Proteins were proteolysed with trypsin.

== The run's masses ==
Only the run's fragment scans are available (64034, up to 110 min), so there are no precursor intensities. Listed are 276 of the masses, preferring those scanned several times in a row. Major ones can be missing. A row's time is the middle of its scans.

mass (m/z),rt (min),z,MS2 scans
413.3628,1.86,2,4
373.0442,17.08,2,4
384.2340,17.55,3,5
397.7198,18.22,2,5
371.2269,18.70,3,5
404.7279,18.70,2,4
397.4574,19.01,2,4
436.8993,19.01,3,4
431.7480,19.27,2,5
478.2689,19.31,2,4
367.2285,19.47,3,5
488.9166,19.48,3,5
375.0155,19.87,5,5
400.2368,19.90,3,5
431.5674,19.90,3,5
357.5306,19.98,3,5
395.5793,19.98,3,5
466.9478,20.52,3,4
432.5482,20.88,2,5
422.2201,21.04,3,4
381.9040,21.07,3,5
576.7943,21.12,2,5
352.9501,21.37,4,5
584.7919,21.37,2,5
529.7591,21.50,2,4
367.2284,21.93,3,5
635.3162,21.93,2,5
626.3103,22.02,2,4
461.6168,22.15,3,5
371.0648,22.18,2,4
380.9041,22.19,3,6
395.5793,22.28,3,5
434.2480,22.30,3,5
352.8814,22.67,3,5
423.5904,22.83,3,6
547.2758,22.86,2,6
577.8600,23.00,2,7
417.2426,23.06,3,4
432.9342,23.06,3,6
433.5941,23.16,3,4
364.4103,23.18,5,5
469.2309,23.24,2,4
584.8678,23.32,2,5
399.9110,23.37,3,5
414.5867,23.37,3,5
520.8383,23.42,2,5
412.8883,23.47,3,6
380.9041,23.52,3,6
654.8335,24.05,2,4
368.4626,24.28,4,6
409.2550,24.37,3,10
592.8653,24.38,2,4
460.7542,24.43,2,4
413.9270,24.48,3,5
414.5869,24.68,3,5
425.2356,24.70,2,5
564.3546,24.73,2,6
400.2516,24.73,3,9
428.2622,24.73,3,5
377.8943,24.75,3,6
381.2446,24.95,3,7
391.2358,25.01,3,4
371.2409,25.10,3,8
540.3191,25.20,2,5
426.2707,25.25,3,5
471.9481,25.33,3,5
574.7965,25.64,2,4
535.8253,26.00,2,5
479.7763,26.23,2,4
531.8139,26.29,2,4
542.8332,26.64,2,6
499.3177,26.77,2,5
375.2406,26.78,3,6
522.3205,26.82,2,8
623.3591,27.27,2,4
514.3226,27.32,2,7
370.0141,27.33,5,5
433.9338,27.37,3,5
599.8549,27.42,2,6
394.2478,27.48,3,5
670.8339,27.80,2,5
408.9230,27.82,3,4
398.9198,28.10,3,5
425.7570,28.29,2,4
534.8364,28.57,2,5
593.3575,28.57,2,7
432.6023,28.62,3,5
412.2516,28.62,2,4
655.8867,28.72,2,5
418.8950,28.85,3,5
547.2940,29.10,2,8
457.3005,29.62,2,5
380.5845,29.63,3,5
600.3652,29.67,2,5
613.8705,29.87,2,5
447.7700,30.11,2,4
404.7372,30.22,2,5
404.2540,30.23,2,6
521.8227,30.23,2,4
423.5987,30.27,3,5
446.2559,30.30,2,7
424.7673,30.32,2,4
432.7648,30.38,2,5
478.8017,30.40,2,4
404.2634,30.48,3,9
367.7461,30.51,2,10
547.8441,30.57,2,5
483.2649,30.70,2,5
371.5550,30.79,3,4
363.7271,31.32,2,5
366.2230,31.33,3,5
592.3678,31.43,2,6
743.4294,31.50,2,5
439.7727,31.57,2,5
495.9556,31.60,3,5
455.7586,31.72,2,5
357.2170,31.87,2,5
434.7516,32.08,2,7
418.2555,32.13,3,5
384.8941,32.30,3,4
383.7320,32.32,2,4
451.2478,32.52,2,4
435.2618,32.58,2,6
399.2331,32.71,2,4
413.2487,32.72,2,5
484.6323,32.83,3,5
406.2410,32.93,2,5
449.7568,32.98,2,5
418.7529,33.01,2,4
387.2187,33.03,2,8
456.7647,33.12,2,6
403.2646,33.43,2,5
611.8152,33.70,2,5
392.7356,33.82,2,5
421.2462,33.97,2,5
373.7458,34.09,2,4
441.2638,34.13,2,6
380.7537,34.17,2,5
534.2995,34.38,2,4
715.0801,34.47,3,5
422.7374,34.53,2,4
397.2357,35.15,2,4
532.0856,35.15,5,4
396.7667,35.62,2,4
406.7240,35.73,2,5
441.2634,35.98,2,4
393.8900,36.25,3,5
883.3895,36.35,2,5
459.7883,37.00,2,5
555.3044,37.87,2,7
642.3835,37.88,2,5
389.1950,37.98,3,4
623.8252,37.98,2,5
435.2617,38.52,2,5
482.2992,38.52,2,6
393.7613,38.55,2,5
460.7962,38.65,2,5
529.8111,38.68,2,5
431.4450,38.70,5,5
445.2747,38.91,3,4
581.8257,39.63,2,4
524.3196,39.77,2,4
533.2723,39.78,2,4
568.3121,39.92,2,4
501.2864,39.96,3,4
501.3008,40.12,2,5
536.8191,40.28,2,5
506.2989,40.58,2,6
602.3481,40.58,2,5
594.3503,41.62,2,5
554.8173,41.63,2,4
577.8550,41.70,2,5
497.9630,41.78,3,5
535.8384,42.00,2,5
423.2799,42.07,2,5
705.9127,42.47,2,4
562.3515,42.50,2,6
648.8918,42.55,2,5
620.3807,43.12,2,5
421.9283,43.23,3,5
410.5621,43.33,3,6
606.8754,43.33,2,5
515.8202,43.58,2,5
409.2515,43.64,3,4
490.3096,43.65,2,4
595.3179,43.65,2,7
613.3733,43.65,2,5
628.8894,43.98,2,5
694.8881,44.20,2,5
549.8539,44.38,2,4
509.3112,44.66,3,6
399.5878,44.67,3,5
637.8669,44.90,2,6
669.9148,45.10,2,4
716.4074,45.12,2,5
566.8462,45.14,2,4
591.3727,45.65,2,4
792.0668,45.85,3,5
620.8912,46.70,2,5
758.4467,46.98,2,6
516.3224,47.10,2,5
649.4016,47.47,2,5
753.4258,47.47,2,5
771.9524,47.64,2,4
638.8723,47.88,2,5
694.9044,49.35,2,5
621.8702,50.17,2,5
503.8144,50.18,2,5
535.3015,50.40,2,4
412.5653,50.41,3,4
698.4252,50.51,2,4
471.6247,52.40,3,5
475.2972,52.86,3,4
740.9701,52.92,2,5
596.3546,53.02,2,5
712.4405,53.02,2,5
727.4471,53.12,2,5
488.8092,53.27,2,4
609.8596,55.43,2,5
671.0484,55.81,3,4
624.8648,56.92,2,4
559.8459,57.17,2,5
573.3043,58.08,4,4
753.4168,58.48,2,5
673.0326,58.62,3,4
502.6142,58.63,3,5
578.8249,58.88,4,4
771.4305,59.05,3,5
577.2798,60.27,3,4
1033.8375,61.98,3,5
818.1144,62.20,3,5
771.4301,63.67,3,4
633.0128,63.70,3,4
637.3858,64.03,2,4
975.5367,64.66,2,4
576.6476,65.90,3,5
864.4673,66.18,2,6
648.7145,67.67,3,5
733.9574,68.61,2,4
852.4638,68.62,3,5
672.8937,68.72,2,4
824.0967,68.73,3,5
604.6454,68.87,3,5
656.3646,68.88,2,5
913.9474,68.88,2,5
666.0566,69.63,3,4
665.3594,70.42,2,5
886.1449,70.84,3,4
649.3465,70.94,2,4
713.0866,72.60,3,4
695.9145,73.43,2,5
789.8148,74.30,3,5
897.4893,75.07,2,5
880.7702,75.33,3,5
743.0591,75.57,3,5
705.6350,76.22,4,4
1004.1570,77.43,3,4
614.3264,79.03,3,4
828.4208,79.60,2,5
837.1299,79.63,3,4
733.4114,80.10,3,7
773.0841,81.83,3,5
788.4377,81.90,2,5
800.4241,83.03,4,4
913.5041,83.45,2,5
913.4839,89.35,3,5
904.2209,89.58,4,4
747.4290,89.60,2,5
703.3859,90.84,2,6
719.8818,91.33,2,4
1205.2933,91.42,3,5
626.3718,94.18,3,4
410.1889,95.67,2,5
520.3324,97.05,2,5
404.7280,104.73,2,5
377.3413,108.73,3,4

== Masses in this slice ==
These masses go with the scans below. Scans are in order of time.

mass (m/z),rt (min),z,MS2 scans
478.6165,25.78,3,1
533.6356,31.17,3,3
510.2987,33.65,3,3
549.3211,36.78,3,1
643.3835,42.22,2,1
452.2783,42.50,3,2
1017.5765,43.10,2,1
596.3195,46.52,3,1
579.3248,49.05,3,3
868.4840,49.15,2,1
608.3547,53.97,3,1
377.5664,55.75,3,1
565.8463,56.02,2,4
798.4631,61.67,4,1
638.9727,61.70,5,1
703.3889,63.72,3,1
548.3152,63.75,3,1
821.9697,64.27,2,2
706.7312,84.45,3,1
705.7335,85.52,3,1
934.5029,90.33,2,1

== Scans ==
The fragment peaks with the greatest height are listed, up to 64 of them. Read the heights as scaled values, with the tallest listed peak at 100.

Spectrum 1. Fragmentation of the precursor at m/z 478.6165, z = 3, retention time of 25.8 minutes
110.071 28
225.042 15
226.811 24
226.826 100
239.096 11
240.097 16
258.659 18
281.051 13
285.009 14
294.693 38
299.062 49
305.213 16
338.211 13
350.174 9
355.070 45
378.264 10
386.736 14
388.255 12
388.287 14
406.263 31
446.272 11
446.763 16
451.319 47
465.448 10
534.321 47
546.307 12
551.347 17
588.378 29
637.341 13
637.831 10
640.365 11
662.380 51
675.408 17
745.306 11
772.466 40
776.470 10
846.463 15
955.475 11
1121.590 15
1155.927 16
Candidate: [+304.2071]-TQQPSHK[+304.2071]
Chance of being right: 0.99
Could also be: none
Annotated peaks: 110.07: immonium H, 294.69: y2(2+), 305.21: whole tag, 338.21: y3(2+), 378.26: a1, 386.74: y4(2+), 406.26: b1, 451.32: y1, 534.32: b2, 588.38: y2, 662.38: b3, 675.41: y3, 772.47: y4, 846.46: b5

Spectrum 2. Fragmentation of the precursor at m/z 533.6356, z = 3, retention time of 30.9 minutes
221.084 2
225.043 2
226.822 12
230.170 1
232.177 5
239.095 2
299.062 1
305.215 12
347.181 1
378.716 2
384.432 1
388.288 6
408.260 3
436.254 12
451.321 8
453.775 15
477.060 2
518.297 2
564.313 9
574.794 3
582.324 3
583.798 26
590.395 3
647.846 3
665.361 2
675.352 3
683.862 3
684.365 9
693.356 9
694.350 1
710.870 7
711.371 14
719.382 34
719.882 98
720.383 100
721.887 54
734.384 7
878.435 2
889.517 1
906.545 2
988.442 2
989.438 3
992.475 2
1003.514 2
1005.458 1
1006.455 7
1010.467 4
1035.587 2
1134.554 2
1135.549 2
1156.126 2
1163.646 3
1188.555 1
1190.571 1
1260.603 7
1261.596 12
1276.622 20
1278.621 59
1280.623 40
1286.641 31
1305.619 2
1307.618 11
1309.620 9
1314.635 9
Candidate: [+304.2071]-MQEGQNRK[+304.2071]
Chance of being right: 0.90
Could also be: none
Annotated peaks: 305.22: whole tag, 408.26: a1, 436.25: b1, 451.32: y1, 453.78: y5(2+), 518.30: y6(2+), 564.31: b2, 574.79: b7(2+), 582.32: y7(2+), 590.40: y2-17, 665.36: a3, 675.35: b3-18, 693.36: b3, 878.44: b5, 889.52: y5-17, 906.55: y5, 992.48: b6, 1035.59: y6, 1163.65: y7

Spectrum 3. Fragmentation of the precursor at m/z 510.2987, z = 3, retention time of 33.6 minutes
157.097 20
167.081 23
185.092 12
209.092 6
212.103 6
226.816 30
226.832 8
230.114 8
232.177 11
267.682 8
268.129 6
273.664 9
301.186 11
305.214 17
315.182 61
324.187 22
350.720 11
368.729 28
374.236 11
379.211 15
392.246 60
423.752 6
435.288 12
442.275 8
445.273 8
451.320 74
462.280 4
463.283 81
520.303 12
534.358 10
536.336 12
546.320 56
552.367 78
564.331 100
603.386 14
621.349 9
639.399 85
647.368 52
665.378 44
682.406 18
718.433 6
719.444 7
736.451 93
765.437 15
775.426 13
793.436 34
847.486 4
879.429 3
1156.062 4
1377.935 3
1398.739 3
Candidate: [+304.2071]-SATTQPSTK[+304.2071]
Chance of being right: 0.99
Could also be: none
Annotated peaks: 157.10: internal PS-28, 167.08: internal PS-18, 185.09: internal PS, 212.10: internal TQ-18, 230.11: internal TQ, 267.68: y2-18(2+), 305.21: whole tag, 368.73: y4(2+), 392.25: b1, 423.75: y5-18(2+), 435.29: a2, 445.27: b2-18, 451.32: y1, 463.28: b2, 534.36: y2-18, 536.34: a3, 546.32: b3-18, 552.37: y2, 564.33: b3, 639.40: y3, 647.37: b4-18, 665.38: b4, 736.45: y4, 765.44: a5, 775.43: b5-18, 793.44: b5, 847.49: y5-17

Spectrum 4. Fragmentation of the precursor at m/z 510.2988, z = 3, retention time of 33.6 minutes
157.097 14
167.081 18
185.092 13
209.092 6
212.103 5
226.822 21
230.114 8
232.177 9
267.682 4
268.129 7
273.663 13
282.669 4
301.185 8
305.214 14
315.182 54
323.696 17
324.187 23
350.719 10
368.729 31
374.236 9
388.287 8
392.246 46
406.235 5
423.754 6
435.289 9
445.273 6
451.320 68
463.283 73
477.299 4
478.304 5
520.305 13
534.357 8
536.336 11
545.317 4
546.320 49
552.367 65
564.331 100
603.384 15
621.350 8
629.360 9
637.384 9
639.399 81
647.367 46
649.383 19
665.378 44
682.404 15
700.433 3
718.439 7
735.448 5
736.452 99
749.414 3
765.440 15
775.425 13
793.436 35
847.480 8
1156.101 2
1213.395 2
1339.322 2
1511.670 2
The same precursor as scan 3 and at about the same time. Recurring here: scan 3's b3, b4, b5, y1, y2, y3, y4 and y4(2+).
Candidate: [+304.2071]-SATTQPSTK[+304.2071]
Chance of being right: 0.99
Could also be: none
Annotated peaks: 157.10: internal PS-28, 167.08: internal PS-18, 185.09: internal PS, 212.10: internal TQ-18, 230.11: internal TQ, 267.68: y2-18(2+), 305.21: whole tag, 368.73: y4(2+), 392.25: b1, 423.75: y5-18(2+), 435.29: a2, 445.27: b2-18, 451.32: y1, 463.28: b2, 534.36: y2-18, 536.34: a3, 546.32: b3-18, 552.37: y2, 564.33: b3, 637.38: a4, 639.40: y3, 647.37: b4-18, 665.38: b4, 718.44: y4-18, 736.45: y4, 765.44: a5, 775.43: b5-18, 793.44: b5, 847.48: y5-17

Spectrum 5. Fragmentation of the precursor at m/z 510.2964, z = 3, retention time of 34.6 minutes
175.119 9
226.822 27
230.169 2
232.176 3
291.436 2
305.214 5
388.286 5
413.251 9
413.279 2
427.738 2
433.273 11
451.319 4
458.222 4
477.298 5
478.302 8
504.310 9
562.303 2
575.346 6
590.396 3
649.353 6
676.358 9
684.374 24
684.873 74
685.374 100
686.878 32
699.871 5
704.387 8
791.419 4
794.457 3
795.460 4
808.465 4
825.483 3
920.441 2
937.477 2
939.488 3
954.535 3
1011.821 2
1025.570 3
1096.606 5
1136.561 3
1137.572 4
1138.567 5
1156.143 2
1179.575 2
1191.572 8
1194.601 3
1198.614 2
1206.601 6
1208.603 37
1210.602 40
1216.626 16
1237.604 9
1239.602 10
Candidate: [+304.2071]-QAAESMK[+304.2071]R
Chance of being right: 0.90
Could also be: none
Annotated peaks: 175.12: y1, 305.21: whole tag, 413.25: y4(2+), 433.27: b1, 504.31: b2, 575.35: b3, 590.40: y2-17, 704.39: b4, 791.42: b5, 808.47: y4-17, 954.54: y5, 1025.57: y6, 1096.61: y7

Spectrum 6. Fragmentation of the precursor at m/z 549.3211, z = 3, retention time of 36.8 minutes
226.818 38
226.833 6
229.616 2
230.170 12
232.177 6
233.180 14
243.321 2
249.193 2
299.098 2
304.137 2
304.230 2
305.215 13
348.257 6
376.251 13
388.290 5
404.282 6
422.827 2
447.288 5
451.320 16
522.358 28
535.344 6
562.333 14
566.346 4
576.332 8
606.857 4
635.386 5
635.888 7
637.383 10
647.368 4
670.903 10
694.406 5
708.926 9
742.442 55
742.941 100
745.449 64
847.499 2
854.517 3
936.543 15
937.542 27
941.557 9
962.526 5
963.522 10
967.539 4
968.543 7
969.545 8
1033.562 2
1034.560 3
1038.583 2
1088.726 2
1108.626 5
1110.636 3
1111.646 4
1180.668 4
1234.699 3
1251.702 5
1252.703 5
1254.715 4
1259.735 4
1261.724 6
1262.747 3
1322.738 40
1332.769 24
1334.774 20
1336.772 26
Candidate: unknown

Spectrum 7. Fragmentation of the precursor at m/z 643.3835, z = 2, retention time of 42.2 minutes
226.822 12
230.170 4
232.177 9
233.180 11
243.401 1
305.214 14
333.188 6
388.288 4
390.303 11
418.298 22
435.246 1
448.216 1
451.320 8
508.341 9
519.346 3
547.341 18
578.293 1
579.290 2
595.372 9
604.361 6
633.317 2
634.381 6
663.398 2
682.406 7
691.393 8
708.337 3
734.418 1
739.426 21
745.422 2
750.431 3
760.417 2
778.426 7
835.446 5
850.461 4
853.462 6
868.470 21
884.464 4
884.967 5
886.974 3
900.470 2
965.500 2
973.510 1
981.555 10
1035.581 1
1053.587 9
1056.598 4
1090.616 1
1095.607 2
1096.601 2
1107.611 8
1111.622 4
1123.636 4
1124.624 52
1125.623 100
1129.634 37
Candidate: [+304.2071]-LEGSSGK[+304.2071]
Chance of being right: 0.99
Could also be: none
Annotated peaks: 305.21: whole tag, 390.30: a1, 418.30: b1, 451.32: y1, 508.34: y2, 519.35: a2, 547.34: b2, 595.37: y3, 604.36: b3, 634.38: p-18(2+), 663.40: a4, 682.41: y4, 691.39: b4, 739.43: y5, 750.43: a5, 760.42: b5-18, 778.43: b5, 835.45: b6, 850.46: y6-18, 868.47: y6

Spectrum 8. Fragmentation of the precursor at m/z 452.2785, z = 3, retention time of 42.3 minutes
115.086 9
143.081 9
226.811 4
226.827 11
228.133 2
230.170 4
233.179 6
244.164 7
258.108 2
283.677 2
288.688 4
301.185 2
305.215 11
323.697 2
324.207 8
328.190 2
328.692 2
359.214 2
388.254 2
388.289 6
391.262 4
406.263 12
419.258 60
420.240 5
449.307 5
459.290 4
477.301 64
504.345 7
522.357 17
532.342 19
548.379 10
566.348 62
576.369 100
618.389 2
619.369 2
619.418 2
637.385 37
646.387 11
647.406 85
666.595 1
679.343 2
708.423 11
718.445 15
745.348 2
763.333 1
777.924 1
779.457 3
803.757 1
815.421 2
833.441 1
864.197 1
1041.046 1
Candidate: [+304.2071]-TAVAAADK[+304.2071]
Chance of being right: 0.99
Could also be: none
Annotated peaks: 115.09: internal AA-28, 143.08: internal AA, 258.11: internal AAD, 283.68: y2(2+), 305.22: whole tag, 406.26: b1, 449.31: a2, 459.29: b2-18, 477.30: b2, 548.38: a3, 566.35: y2, 576.37: b3, 619.37: y3-18, 637.39: y3, 647.41: b4, 708.42: y4, 718.45: b5, 779.46: y5

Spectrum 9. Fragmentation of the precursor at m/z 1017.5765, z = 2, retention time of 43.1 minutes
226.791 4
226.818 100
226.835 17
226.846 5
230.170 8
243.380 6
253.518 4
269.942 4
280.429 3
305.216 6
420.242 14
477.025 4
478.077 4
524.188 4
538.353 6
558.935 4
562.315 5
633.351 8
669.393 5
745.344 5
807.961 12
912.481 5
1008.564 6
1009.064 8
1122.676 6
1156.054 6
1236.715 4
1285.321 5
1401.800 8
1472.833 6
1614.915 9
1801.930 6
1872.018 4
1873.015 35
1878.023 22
Candidate: [+304.2071]-DAAAGK[+304.2071]NEMSK[+304.2071]
Chance of being right: 0.99
Could also be: none
Annotated peaks: 305.22: whole tag, 420.24: b1, 538.35: y2, 562.32: b3, 633.35: b4, 669.39: y3, 807.96: y10(2+), 912.48: y5, 1008.56: p-18(2+), 1009.06: p-17(2+), 1122.68: b6, 1236.72: b7, 1401.80: y7, 1472.83: y8, 1614.92: y10

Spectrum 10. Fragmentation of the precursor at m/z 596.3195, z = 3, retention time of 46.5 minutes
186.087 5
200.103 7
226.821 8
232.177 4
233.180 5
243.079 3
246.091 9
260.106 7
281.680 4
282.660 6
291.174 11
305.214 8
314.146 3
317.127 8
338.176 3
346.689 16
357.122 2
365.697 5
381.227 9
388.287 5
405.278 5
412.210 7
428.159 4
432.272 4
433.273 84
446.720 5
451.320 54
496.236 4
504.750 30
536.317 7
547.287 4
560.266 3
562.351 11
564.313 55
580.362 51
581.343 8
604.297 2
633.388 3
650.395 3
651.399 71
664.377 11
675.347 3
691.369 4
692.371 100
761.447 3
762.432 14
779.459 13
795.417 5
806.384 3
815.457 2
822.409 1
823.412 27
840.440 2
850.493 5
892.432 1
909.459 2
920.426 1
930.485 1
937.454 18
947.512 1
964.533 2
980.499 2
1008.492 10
Candidate: [+304.2071]-QMQMNAQAEK[+304.2071]
Chance of being right: 0.99
Could also be: none
Annotated peaks: 186.09: internal NA, 200.10: internal AQ, 246.09: internal MN, 260.11: internal MQ, 281.68: y2-18(2+), 305.21: whole tag, 314.15: internal NAQ, 317.13: internal MNA, 381.23: y4-18(2+), 405.28: a1, 433.27: b1, 451.32: y1, 536.32: a2, 547.29: b2-17, 562.35: y2-18, 564.31: b2, 580.36: y2, 633.39: y3-18, 651.40: y3, 664.38: a3, 675.35: b3-17, 692.37: b3, 761.45: y4-18, 762.43: y4-17, 779.46: y4, 795.42: a4, 806.38: b4-17, 823.41: b4, 850.49: y5, 909.46: a5, 920.43: b5-17, 937.45: b5, 947.51: y6-17, 964.53: y6, 980.50: a6, 1008.49: b6

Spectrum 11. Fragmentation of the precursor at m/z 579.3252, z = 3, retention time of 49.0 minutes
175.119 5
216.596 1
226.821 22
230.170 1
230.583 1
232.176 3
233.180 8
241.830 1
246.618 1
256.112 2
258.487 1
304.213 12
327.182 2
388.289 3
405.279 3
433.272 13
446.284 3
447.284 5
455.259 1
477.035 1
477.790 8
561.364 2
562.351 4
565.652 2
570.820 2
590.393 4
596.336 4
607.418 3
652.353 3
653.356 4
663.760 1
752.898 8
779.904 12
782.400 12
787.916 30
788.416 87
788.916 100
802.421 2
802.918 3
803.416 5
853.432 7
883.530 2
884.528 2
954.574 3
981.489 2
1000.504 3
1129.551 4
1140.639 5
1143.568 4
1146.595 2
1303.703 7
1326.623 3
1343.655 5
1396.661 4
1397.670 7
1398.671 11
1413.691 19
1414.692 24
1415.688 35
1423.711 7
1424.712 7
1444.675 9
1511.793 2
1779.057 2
Candidate: [+304.2071]-QYGEAFEK[+304.2071]R
Chance of being right: 0.99
Could also be: none
Annotated peaks: 175.12: y1, 304.21: y2(2+), 405.28: a1, 433.27: b1, 477.79: y5(2+), 570.82: y7(2+), 590.39: y2-17, 596.34: b2, 607.42: y2, 652.35: y8(2+), 653.36: b3, 782.40: b4, 853.43: b5, 883.53: y4, 884.53: y4 iso1, 954.57: y5, 1000.50: b6, 1129.55: b7, 1140.64: y7, 1303.70: y8

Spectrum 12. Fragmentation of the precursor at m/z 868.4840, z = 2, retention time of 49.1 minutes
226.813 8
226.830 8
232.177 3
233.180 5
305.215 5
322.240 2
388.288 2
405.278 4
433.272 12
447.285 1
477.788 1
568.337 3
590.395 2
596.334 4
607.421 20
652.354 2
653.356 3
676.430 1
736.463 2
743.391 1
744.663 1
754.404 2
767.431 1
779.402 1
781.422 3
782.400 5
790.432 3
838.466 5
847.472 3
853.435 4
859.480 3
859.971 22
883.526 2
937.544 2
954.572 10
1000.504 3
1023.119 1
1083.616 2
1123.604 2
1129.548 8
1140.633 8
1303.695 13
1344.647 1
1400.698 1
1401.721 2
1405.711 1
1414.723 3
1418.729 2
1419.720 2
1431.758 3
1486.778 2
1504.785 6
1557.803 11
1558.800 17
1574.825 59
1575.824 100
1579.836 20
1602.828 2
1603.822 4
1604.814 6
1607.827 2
The same neutral mass as scan 11, in a different charge state and at about the same time. Shared peaks include that scan's b7, y2, y4, y5, y5(2+), y7, y8 and y8(2+).
Candidate: [+304.2071]-QYGEAFEK[+304.2071]R
Chance of being right: 0.99
Could also be: none
Annotated peaks: 305.22: whole tag, 405.28: a1, 433.27: b1, 477.79: y5(2+), 568.34: a2, 590.40: y2-17, 596.33: b2, 607.42: y2, 652.35: y8(2+), 653.36: b3, 736.46: y3, 754.40: a4, 781.42: b8(2+), 782.40: b4, 853.44: b5, 859.48: p-18(2+), 859.97: p-17(2+), 883.53: y4, 937.54: y5-17, 954.57: y5, 1000.50: b6, 1083.62: y6, 1123.60: y7-17, 1129.55: b7, 1140.63: y7, 1303.70: y8

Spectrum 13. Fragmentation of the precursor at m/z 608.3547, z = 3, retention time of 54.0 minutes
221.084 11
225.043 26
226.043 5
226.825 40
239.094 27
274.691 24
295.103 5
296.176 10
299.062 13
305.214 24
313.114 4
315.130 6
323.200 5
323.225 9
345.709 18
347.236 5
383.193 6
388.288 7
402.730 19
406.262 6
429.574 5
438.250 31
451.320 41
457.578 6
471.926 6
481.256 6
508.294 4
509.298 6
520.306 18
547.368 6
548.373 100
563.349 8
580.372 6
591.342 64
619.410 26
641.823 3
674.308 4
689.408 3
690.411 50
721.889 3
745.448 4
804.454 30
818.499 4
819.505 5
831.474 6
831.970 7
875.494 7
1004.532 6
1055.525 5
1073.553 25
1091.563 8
Candidate: [+304.2071]-TNAVNAESIAPK[+304.2071]
Chance of being right: 0.99
Could also be: none
Annotated peaks: 274.69: y2(2+), 305.21: whole tag, 315.13: internal NAE, 406.26: b1, 451.32: y1, 520.31: b2, 548.37: y2, 563.35: a3, 591.34: b3, 619.41: y3, 690.41: b4, 804.45: b5, 875.49: b6, 1004.53: b7, 1073.55: b8-18, 1091.56: b8

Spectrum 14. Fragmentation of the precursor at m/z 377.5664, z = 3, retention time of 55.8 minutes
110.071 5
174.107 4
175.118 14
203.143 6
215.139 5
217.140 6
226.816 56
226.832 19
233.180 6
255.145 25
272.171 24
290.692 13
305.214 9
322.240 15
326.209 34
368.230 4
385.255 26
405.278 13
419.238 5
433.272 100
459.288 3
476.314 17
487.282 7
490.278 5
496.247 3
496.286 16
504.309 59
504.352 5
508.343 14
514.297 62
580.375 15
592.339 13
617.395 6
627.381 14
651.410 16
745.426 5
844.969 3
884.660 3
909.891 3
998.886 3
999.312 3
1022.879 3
Candidate: [+304.2071]-QALELPR
Chance of being right: 0.99
Could also be: none
Annotated peaks: 175.12: y1, 255.15: y2-17, 272.17: y2, 305.21: whole tag, 368.23: y3-17, 385.26: y3, 405.28: a1, 433.27: b1, 476.31: a2, 487.28: b2-17, 496.29: y4-18, 504.31: b2, 514.30: y4, 617.40: b3, 627.38: y5

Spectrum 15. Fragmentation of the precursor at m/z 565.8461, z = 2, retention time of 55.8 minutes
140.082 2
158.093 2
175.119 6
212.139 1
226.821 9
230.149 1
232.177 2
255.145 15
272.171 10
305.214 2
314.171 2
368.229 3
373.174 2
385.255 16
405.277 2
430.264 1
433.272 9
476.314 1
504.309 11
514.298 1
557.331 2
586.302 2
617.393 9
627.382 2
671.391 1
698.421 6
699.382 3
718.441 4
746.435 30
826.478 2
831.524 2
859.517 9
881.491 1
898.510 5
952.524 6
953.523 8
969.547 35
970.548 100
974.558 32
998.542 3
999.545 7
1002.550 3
Same neutral mass as scan 14, in a different charge state and at about the same time. Recurring here: scan 14's b1, b2, b3, y1, y2, y3, y4 and y5.
Candidate: [+304.2071]-QALELPR
Chance of being right: 0.99
Could also be: none
Annotated peaks: 158.09: y1-17, 175.12: y1, 255.15: y2-17, 272.17: y2, 305.21: whole tag, 314.17: internal ALE, 368.23: y3-17, 385.26: y3, 405.28: a1, 433.27: b1, 476.31: a2, 504.31: b2, 514.30: y4, 557.33: p-17(2+), 617.39: b3, 627.38: y5, 698.42: y6, 718.44: a4, 746.44: b4, 831.52: a5, 859.52: b5

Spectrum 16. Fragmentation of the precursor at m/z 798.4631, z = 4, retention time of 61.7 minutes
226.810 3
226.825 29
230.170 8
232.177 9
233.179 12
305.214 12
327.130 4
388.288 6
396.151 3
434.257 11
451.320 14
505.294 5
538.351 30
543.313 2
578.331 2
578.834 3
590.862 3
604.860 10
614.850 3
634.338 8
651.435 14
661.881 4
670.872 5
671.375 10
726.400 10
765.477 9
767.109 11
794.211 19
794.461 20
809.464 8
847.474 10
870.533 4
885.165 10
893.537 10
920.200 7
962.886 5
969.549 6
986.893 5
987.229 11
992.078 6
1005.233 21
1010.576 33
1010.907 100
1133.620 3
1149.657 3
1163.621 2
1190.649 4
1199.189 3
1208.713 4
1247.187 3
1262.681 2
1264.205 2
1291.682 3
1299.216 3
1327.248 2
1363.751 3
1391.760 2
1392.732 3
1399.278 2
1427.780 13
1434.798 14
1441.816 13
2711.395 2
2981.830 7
Candidate: [+304.2071]-EAEAAK[+304.2071]NETLK[+304.2071]AEQNLSK[+304.2071]
Chance of being right: 0.99
Could also be: none
Annotated peaks: 305.21: whole tag, 434.26: b1, 451.32: y1, 505.29: b2, 538.35: y2, 604.86: b6(2+), 634.34: b3, 651.44: y3, 661.88: b7(2+), 726.40: b8(2+), 765.48: y4, 794.21: p-17(4+), 794.46: p-17(4+) iso1, 809.46: b14(3+), 847.47: b15(3+), 870.53: y10(2+), 885.17: b16(3+), 893.54: y5, 992.08: y12(2+), 1149.66: b13(2+), 1208.71: b6, 1327.25: b16(2+)

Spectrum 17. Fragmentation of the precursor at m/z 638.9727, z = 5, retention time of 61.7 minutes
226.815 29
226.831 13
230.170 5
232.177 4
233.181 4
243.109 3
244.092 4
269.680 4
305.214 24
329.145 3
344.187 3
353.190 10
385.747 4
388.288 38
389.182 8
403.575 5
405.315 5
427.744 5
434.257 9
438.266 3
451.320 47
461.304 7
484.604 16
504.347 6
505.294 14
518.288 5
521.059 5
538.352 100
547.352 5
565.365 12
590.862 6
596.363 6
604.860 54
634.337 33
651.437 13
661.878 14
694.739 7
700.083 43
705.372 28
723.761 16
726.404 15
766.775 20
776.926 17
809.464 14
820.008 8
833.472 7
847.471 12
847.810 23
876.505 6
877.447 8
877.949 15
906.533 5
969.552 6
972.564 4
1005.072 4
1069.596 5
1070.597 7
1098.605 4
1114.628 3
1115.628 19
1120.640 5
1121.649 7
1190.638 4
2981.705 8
Same neutral mass as scan 16, in a different charge state and at about the same time. Shared peaks include that scan's b6(2+), b7(2+), b8(2+), b14(3+), b15(3+), y1, y2 and y3.
Candidate: [+304.2071]-EAEAAK[+304.2071]NETLK[+304.2071]AEQNLSK[+304.2071]
Chance of being right: 0.99
Could also be: none
Annotated peaks: 243.11: internal QN, 244.09: internal NE, 269.68: y2(2+), 305.21: whole tag, 329.15: internal AEQ, 434.26: b1, 438.27: y5-18(2+), 451.32: y1, 504.35: internal AK[+304.2071], 505.29: b2, 538.35: y2, 547.35: internal K[+304.2071]N, 604.86: b6(2+), 634.34: b3, 651.44: y3, 661.88: b7(2+), 700.08: b11(3+), 705.37: b4, 723.76: b12(3+), 726.40: b8(2+), 766.78: b13(3+), 776.93: b9(2+), 809.46: b14(3+), 820.01: y9(2+), 833.47: b10(2+), 847.47: b15(3+), 847.81: b15(3+) iso1, 876.51: y5-17

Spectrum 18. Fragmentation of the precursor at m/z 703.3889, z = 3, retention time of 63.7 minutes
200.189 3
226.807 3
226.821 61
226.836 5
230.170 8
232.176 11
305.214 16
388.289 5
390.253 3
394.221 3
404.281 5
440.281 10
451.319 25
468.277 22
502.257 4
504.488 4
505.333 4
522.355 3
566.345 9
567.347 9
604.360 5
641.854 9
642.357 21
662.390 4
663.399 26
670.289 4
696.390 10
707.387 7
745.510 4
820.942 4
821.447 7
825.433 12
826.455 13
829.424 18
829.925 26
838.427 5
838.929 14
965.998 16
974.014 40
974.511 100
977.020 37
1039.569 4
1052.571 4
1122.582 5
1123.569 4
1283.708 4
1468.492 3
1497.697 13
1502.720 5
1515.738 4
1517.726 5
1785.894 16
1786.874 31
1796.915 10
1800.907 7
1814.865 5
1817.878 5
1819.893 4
Candidate: [+304.2071]-YVEELTSRYPDK[+304.2071]
Chance of being right: 0.99
Could also be: none
Annotated peaks: 305.21: whole tag, 440.28: a1, 451.32: y1, 468.28: b1, 566.35: y2, 567.35: b2, 641.85: b8(2+), 642.36: y8(2+), 663.40: y3, 696.39: b3, 820.94: y11(2+), 821.45: y11(2+) iso1, 825.43: b4, 826.46: y4, 829.42: b11(2+), 829.93: b11(2+) iso1, 1039.57: b6, 1052.57: y6-17, 1283.71: y8

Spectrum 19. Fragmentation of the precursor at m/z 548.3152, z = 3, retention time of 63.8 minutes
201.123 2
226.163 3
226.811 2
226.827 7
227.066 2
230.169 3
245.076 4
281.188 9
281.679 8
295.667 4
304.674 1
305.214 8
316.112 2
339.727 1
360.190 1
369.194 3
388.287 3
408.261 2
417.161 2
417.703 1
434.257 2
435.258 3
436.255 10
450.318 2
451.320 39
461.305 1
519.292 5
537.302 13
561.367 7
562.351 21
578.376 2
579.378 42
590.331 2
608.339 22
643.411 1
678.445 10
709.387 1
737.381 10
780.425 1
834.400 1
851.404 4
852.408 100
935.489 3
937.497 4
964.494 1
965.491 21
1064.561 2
Candidate: [+304.2071]-MTAEDLVQK[+304.2071]
Chance of being right: 0.99
Could also be: none
Annotated peaks: 226.16: y1(2+), 227.07: internal ED-18, 245.08: internal ED, 281.68: y2-17(2+), 305.21: whole tag, 316.11: internal AED, 339.73: y3(2+), 408.26: a1, 417.16: internal TAED, 436.26: b1, 451.32: y1, 519.29: b2-18, 537.30: b2, 561.37: y2-18, 562.35: y2-17, 579.38: y2, 590.33: b3-18, 608.34: b3, 678.45: y3, 709.39: a4, 737.38: b4, 834.40: b5-18, 852.41: b5, 937.50: a6, 965.49: b6, 1064.56: b7

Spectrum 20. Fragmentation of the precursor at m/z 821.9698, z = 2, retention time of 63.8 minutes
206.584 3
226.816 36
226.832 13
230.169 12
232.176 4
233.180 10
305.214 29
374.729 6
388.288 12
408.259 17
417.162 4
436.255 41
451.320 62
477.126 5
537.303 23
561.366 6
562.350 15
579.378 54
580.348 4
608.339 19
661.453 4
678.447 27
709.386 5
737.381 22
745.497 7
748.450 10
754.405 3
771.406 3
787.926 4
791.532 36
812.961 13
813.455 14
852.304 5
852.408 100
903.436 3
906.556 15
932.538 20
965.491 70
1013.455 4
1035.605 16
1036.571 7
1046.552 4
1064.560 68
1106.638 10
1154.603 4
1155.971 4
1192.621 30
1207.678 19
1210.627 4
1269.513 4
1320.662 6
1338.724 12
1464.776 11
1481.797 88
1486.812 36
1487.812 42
The same neutral mass as scan 19, at another charge and at about the same time. The peaks in common include scan 19's b3, b4, b5, b6, b7, y1, y2 and y3.
Candidate: [+304.2071]-MTAEDLVQK[+304.2071]
Chance of being right: 0.99
Could also be: none
Annotated peaks: 305.21: whole tag, 408.26: a1, 417.16: internal TAED, 436.26: b1, 451.32: y1, 537.30: b2, 561.37: y2-18, 562.35: y2-17, 579.38: y2, 580.35: a3, 608.34: b3, 678.45: y3, 709.39: a4, 737.38: b4, 791.53: y4, 812.96: p-18(2+), 813.46: p-17(2+), 852.41: b5, 906.56: y5, 965.49: b6, 1035.61: y6, 1036.57: a7, 1046.55: b7-18, 1064.56: b7, 1106.64: y7, 1192.62: b8, 1207.68: y8

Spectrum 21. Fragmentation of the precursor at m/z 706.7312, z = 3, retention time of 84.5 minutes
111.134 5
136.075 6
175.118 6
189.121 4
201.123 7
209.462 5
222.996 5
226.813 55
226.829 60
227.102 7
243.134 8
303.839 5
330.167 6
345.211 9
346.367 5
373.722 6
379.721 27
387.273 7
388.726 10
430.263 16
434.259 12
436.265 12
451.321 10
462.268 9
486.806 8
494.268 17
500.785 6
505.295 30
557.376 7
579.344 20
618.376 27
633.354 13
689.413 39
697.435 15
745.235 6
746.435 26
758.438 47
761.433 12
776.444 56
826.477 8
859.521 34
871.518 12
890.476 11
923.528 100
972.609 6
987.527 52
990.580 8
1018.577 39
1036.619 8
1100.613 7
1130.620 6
Candidate: [+304.2071]-EALASLELPEGM[+15.9949]GLIVR
Chance of being right: 0.99
Could also be: none
Annotated peaks: 175.12: y1, 201.12: internal SL, 227.10: internal PE, 243.13: internal LE, 330.17: internal SLE, 387.27: y3, 434.26: b1, 462.27: y9-64(2+), 494.27: y9(2+), 505.30: b2, 557.38: y5, 618.38: b3, 689.41: b4, 697.44: y7-64, 758.44: b5-18, 761.43: y7, 776.44: b5, 826.48: y8-64, 871.52: b6-18, 890.48: y8, 923.53: y9-64, 987.53: y9, 990.58: a7, 1018.58: b7, 1036.62: y10-64, 1100.61: y10

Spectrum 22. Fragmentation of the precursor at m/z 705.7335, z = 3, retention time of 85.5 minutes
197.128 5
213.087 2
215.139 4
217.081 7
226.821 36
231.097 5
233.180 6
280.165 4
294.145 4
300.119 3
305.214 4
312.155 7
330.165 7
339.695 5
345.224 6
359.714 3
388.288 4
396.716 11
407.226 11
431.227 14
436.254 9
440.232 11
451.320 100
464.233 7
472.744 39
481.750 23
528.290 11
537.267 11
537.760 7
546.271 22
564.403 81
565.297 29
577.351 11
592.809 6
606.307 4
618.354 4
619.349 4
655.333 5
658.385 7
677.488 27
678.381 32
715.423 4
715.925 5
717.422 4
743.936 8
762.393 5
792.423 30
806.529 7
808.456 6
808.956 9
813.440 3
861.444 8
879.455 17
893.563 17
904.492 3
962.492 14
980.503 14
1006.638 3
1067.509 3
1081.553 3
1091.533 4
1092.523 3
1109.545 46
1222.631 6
Candidate: [+304.2071]-MQ[+0.9840]LNSTEISELIK[+304.2071]
Chance of being right: 0.99
Could also be: none
Annotated peaks: 213.09: internal TE-18, 217.08: internal SE, 231.10: internal TE, 305.21: whole tag, 312.16: internal EIS-18, 330.17: internal EIS, 436.25: b1, 451.32: y1, 564.40: y2, 565.30: b2, 677.49: y3, 678.38: b3, 792.42: b4, 806.53: y4, 861.44: b5-18, 879.46: b5, 893.56: y5, 962.49: b6-18, 980.50: b6, 1006.64: y6, 1081.55: a7, 1091.53: b7-18, 1092.52: b7-17, 1109.55: b7, 1222.63: b8

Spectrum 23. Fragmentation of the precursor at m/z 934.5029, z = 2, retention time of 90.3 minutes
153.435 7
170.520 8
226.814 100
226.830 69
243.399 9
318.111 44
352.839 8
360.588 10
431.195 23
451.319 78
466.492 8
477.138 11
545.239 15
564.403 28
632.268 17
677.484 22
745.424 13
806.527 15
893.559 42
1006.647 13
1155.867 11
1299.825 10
Compared with scan 22, the neutral mass is about 247.19 Da lighter. The peaks in common include that scan's y1, y2, y3, y4, y5 and y6. Moved by the same mass: scan 22's b2 to 318.11, b3 to 431.20, b4 to 545.24, b5 to 632.27.
Candidate: [+42.0106]-M[+15.9949]QLNSTEISELIK[+304.2071]
Chance of being right: 0.99
Could also be: none
Annotated peaks: 318.11: b2, 431.20: b3, 451.32: y1, 545.24: b4, 564.40: y2, 632.27: b5, 677.48: y3, 806.53: y4, 893.56: y5, 1006.65: y6

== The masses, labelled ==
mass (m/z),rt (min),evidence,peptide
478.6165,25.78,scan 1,[+304.2071]-TQQPSHK[+304.2071]
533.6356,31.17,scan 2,[+304.2071]-MQEGQNRK[+304.2071]
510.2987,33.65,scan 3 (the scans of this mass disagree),[+304.2071]-SATTQPSTK[+304.2071]
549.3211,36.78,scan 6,unknown
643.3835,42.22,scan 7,[+304.2071]-LEGSSGK[+304.2071]
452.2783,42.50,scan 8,[+304.2071]-TAVAAADK[+304.2071]
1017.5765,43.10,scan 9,[+304.2071]-DAAAGK[+304.2071]NEMSK[+304.2071]
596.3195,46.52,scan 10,[+304.2071]-QMQMNAQAEK[+304.2071]
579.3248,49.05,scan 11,[+304.2071]-QYGEAFEK[+304.2071]R
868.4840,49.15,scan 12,[+304.2071]-QYGEAFEK[+304.2071]R
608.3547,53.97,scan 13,[+304.2071]-TNAVNAESIAPK[+304.2071]
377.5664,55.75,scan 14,[+304.2071]-QALELPR
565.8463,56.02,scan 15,[+304.2071]-QALELPR
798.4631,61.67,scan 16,[+304.2071]-EAEAAK[+304.2071]NETLK[+304.2071]AEQNLSK[+304.2071]
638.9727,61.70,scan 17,[+304.2071]-EAEAAK[+304.2071]NETLK[+304.2071]AEQNLSK[+304.2071]
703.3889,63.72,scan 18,[+304.2071]-YVEELTSRYPDK[+304.2071]
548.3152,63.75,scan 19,[+304.2071]-MTAEDLVQK[+304.2071]
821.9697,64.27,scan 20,[+304.2071]-MTAEDLVQK[+304.2071]
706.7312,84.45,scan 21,[+304.2071]-EALASLELPEGM[+15.9949]GLIVR
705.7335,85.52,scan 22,[+304.2071]-MQ[+0.9840]LNSTEISELIK[+304.2071]
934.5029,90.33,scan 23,[+42.0106]-M[+15.9949]QLNSTEISELIK[+304.2071]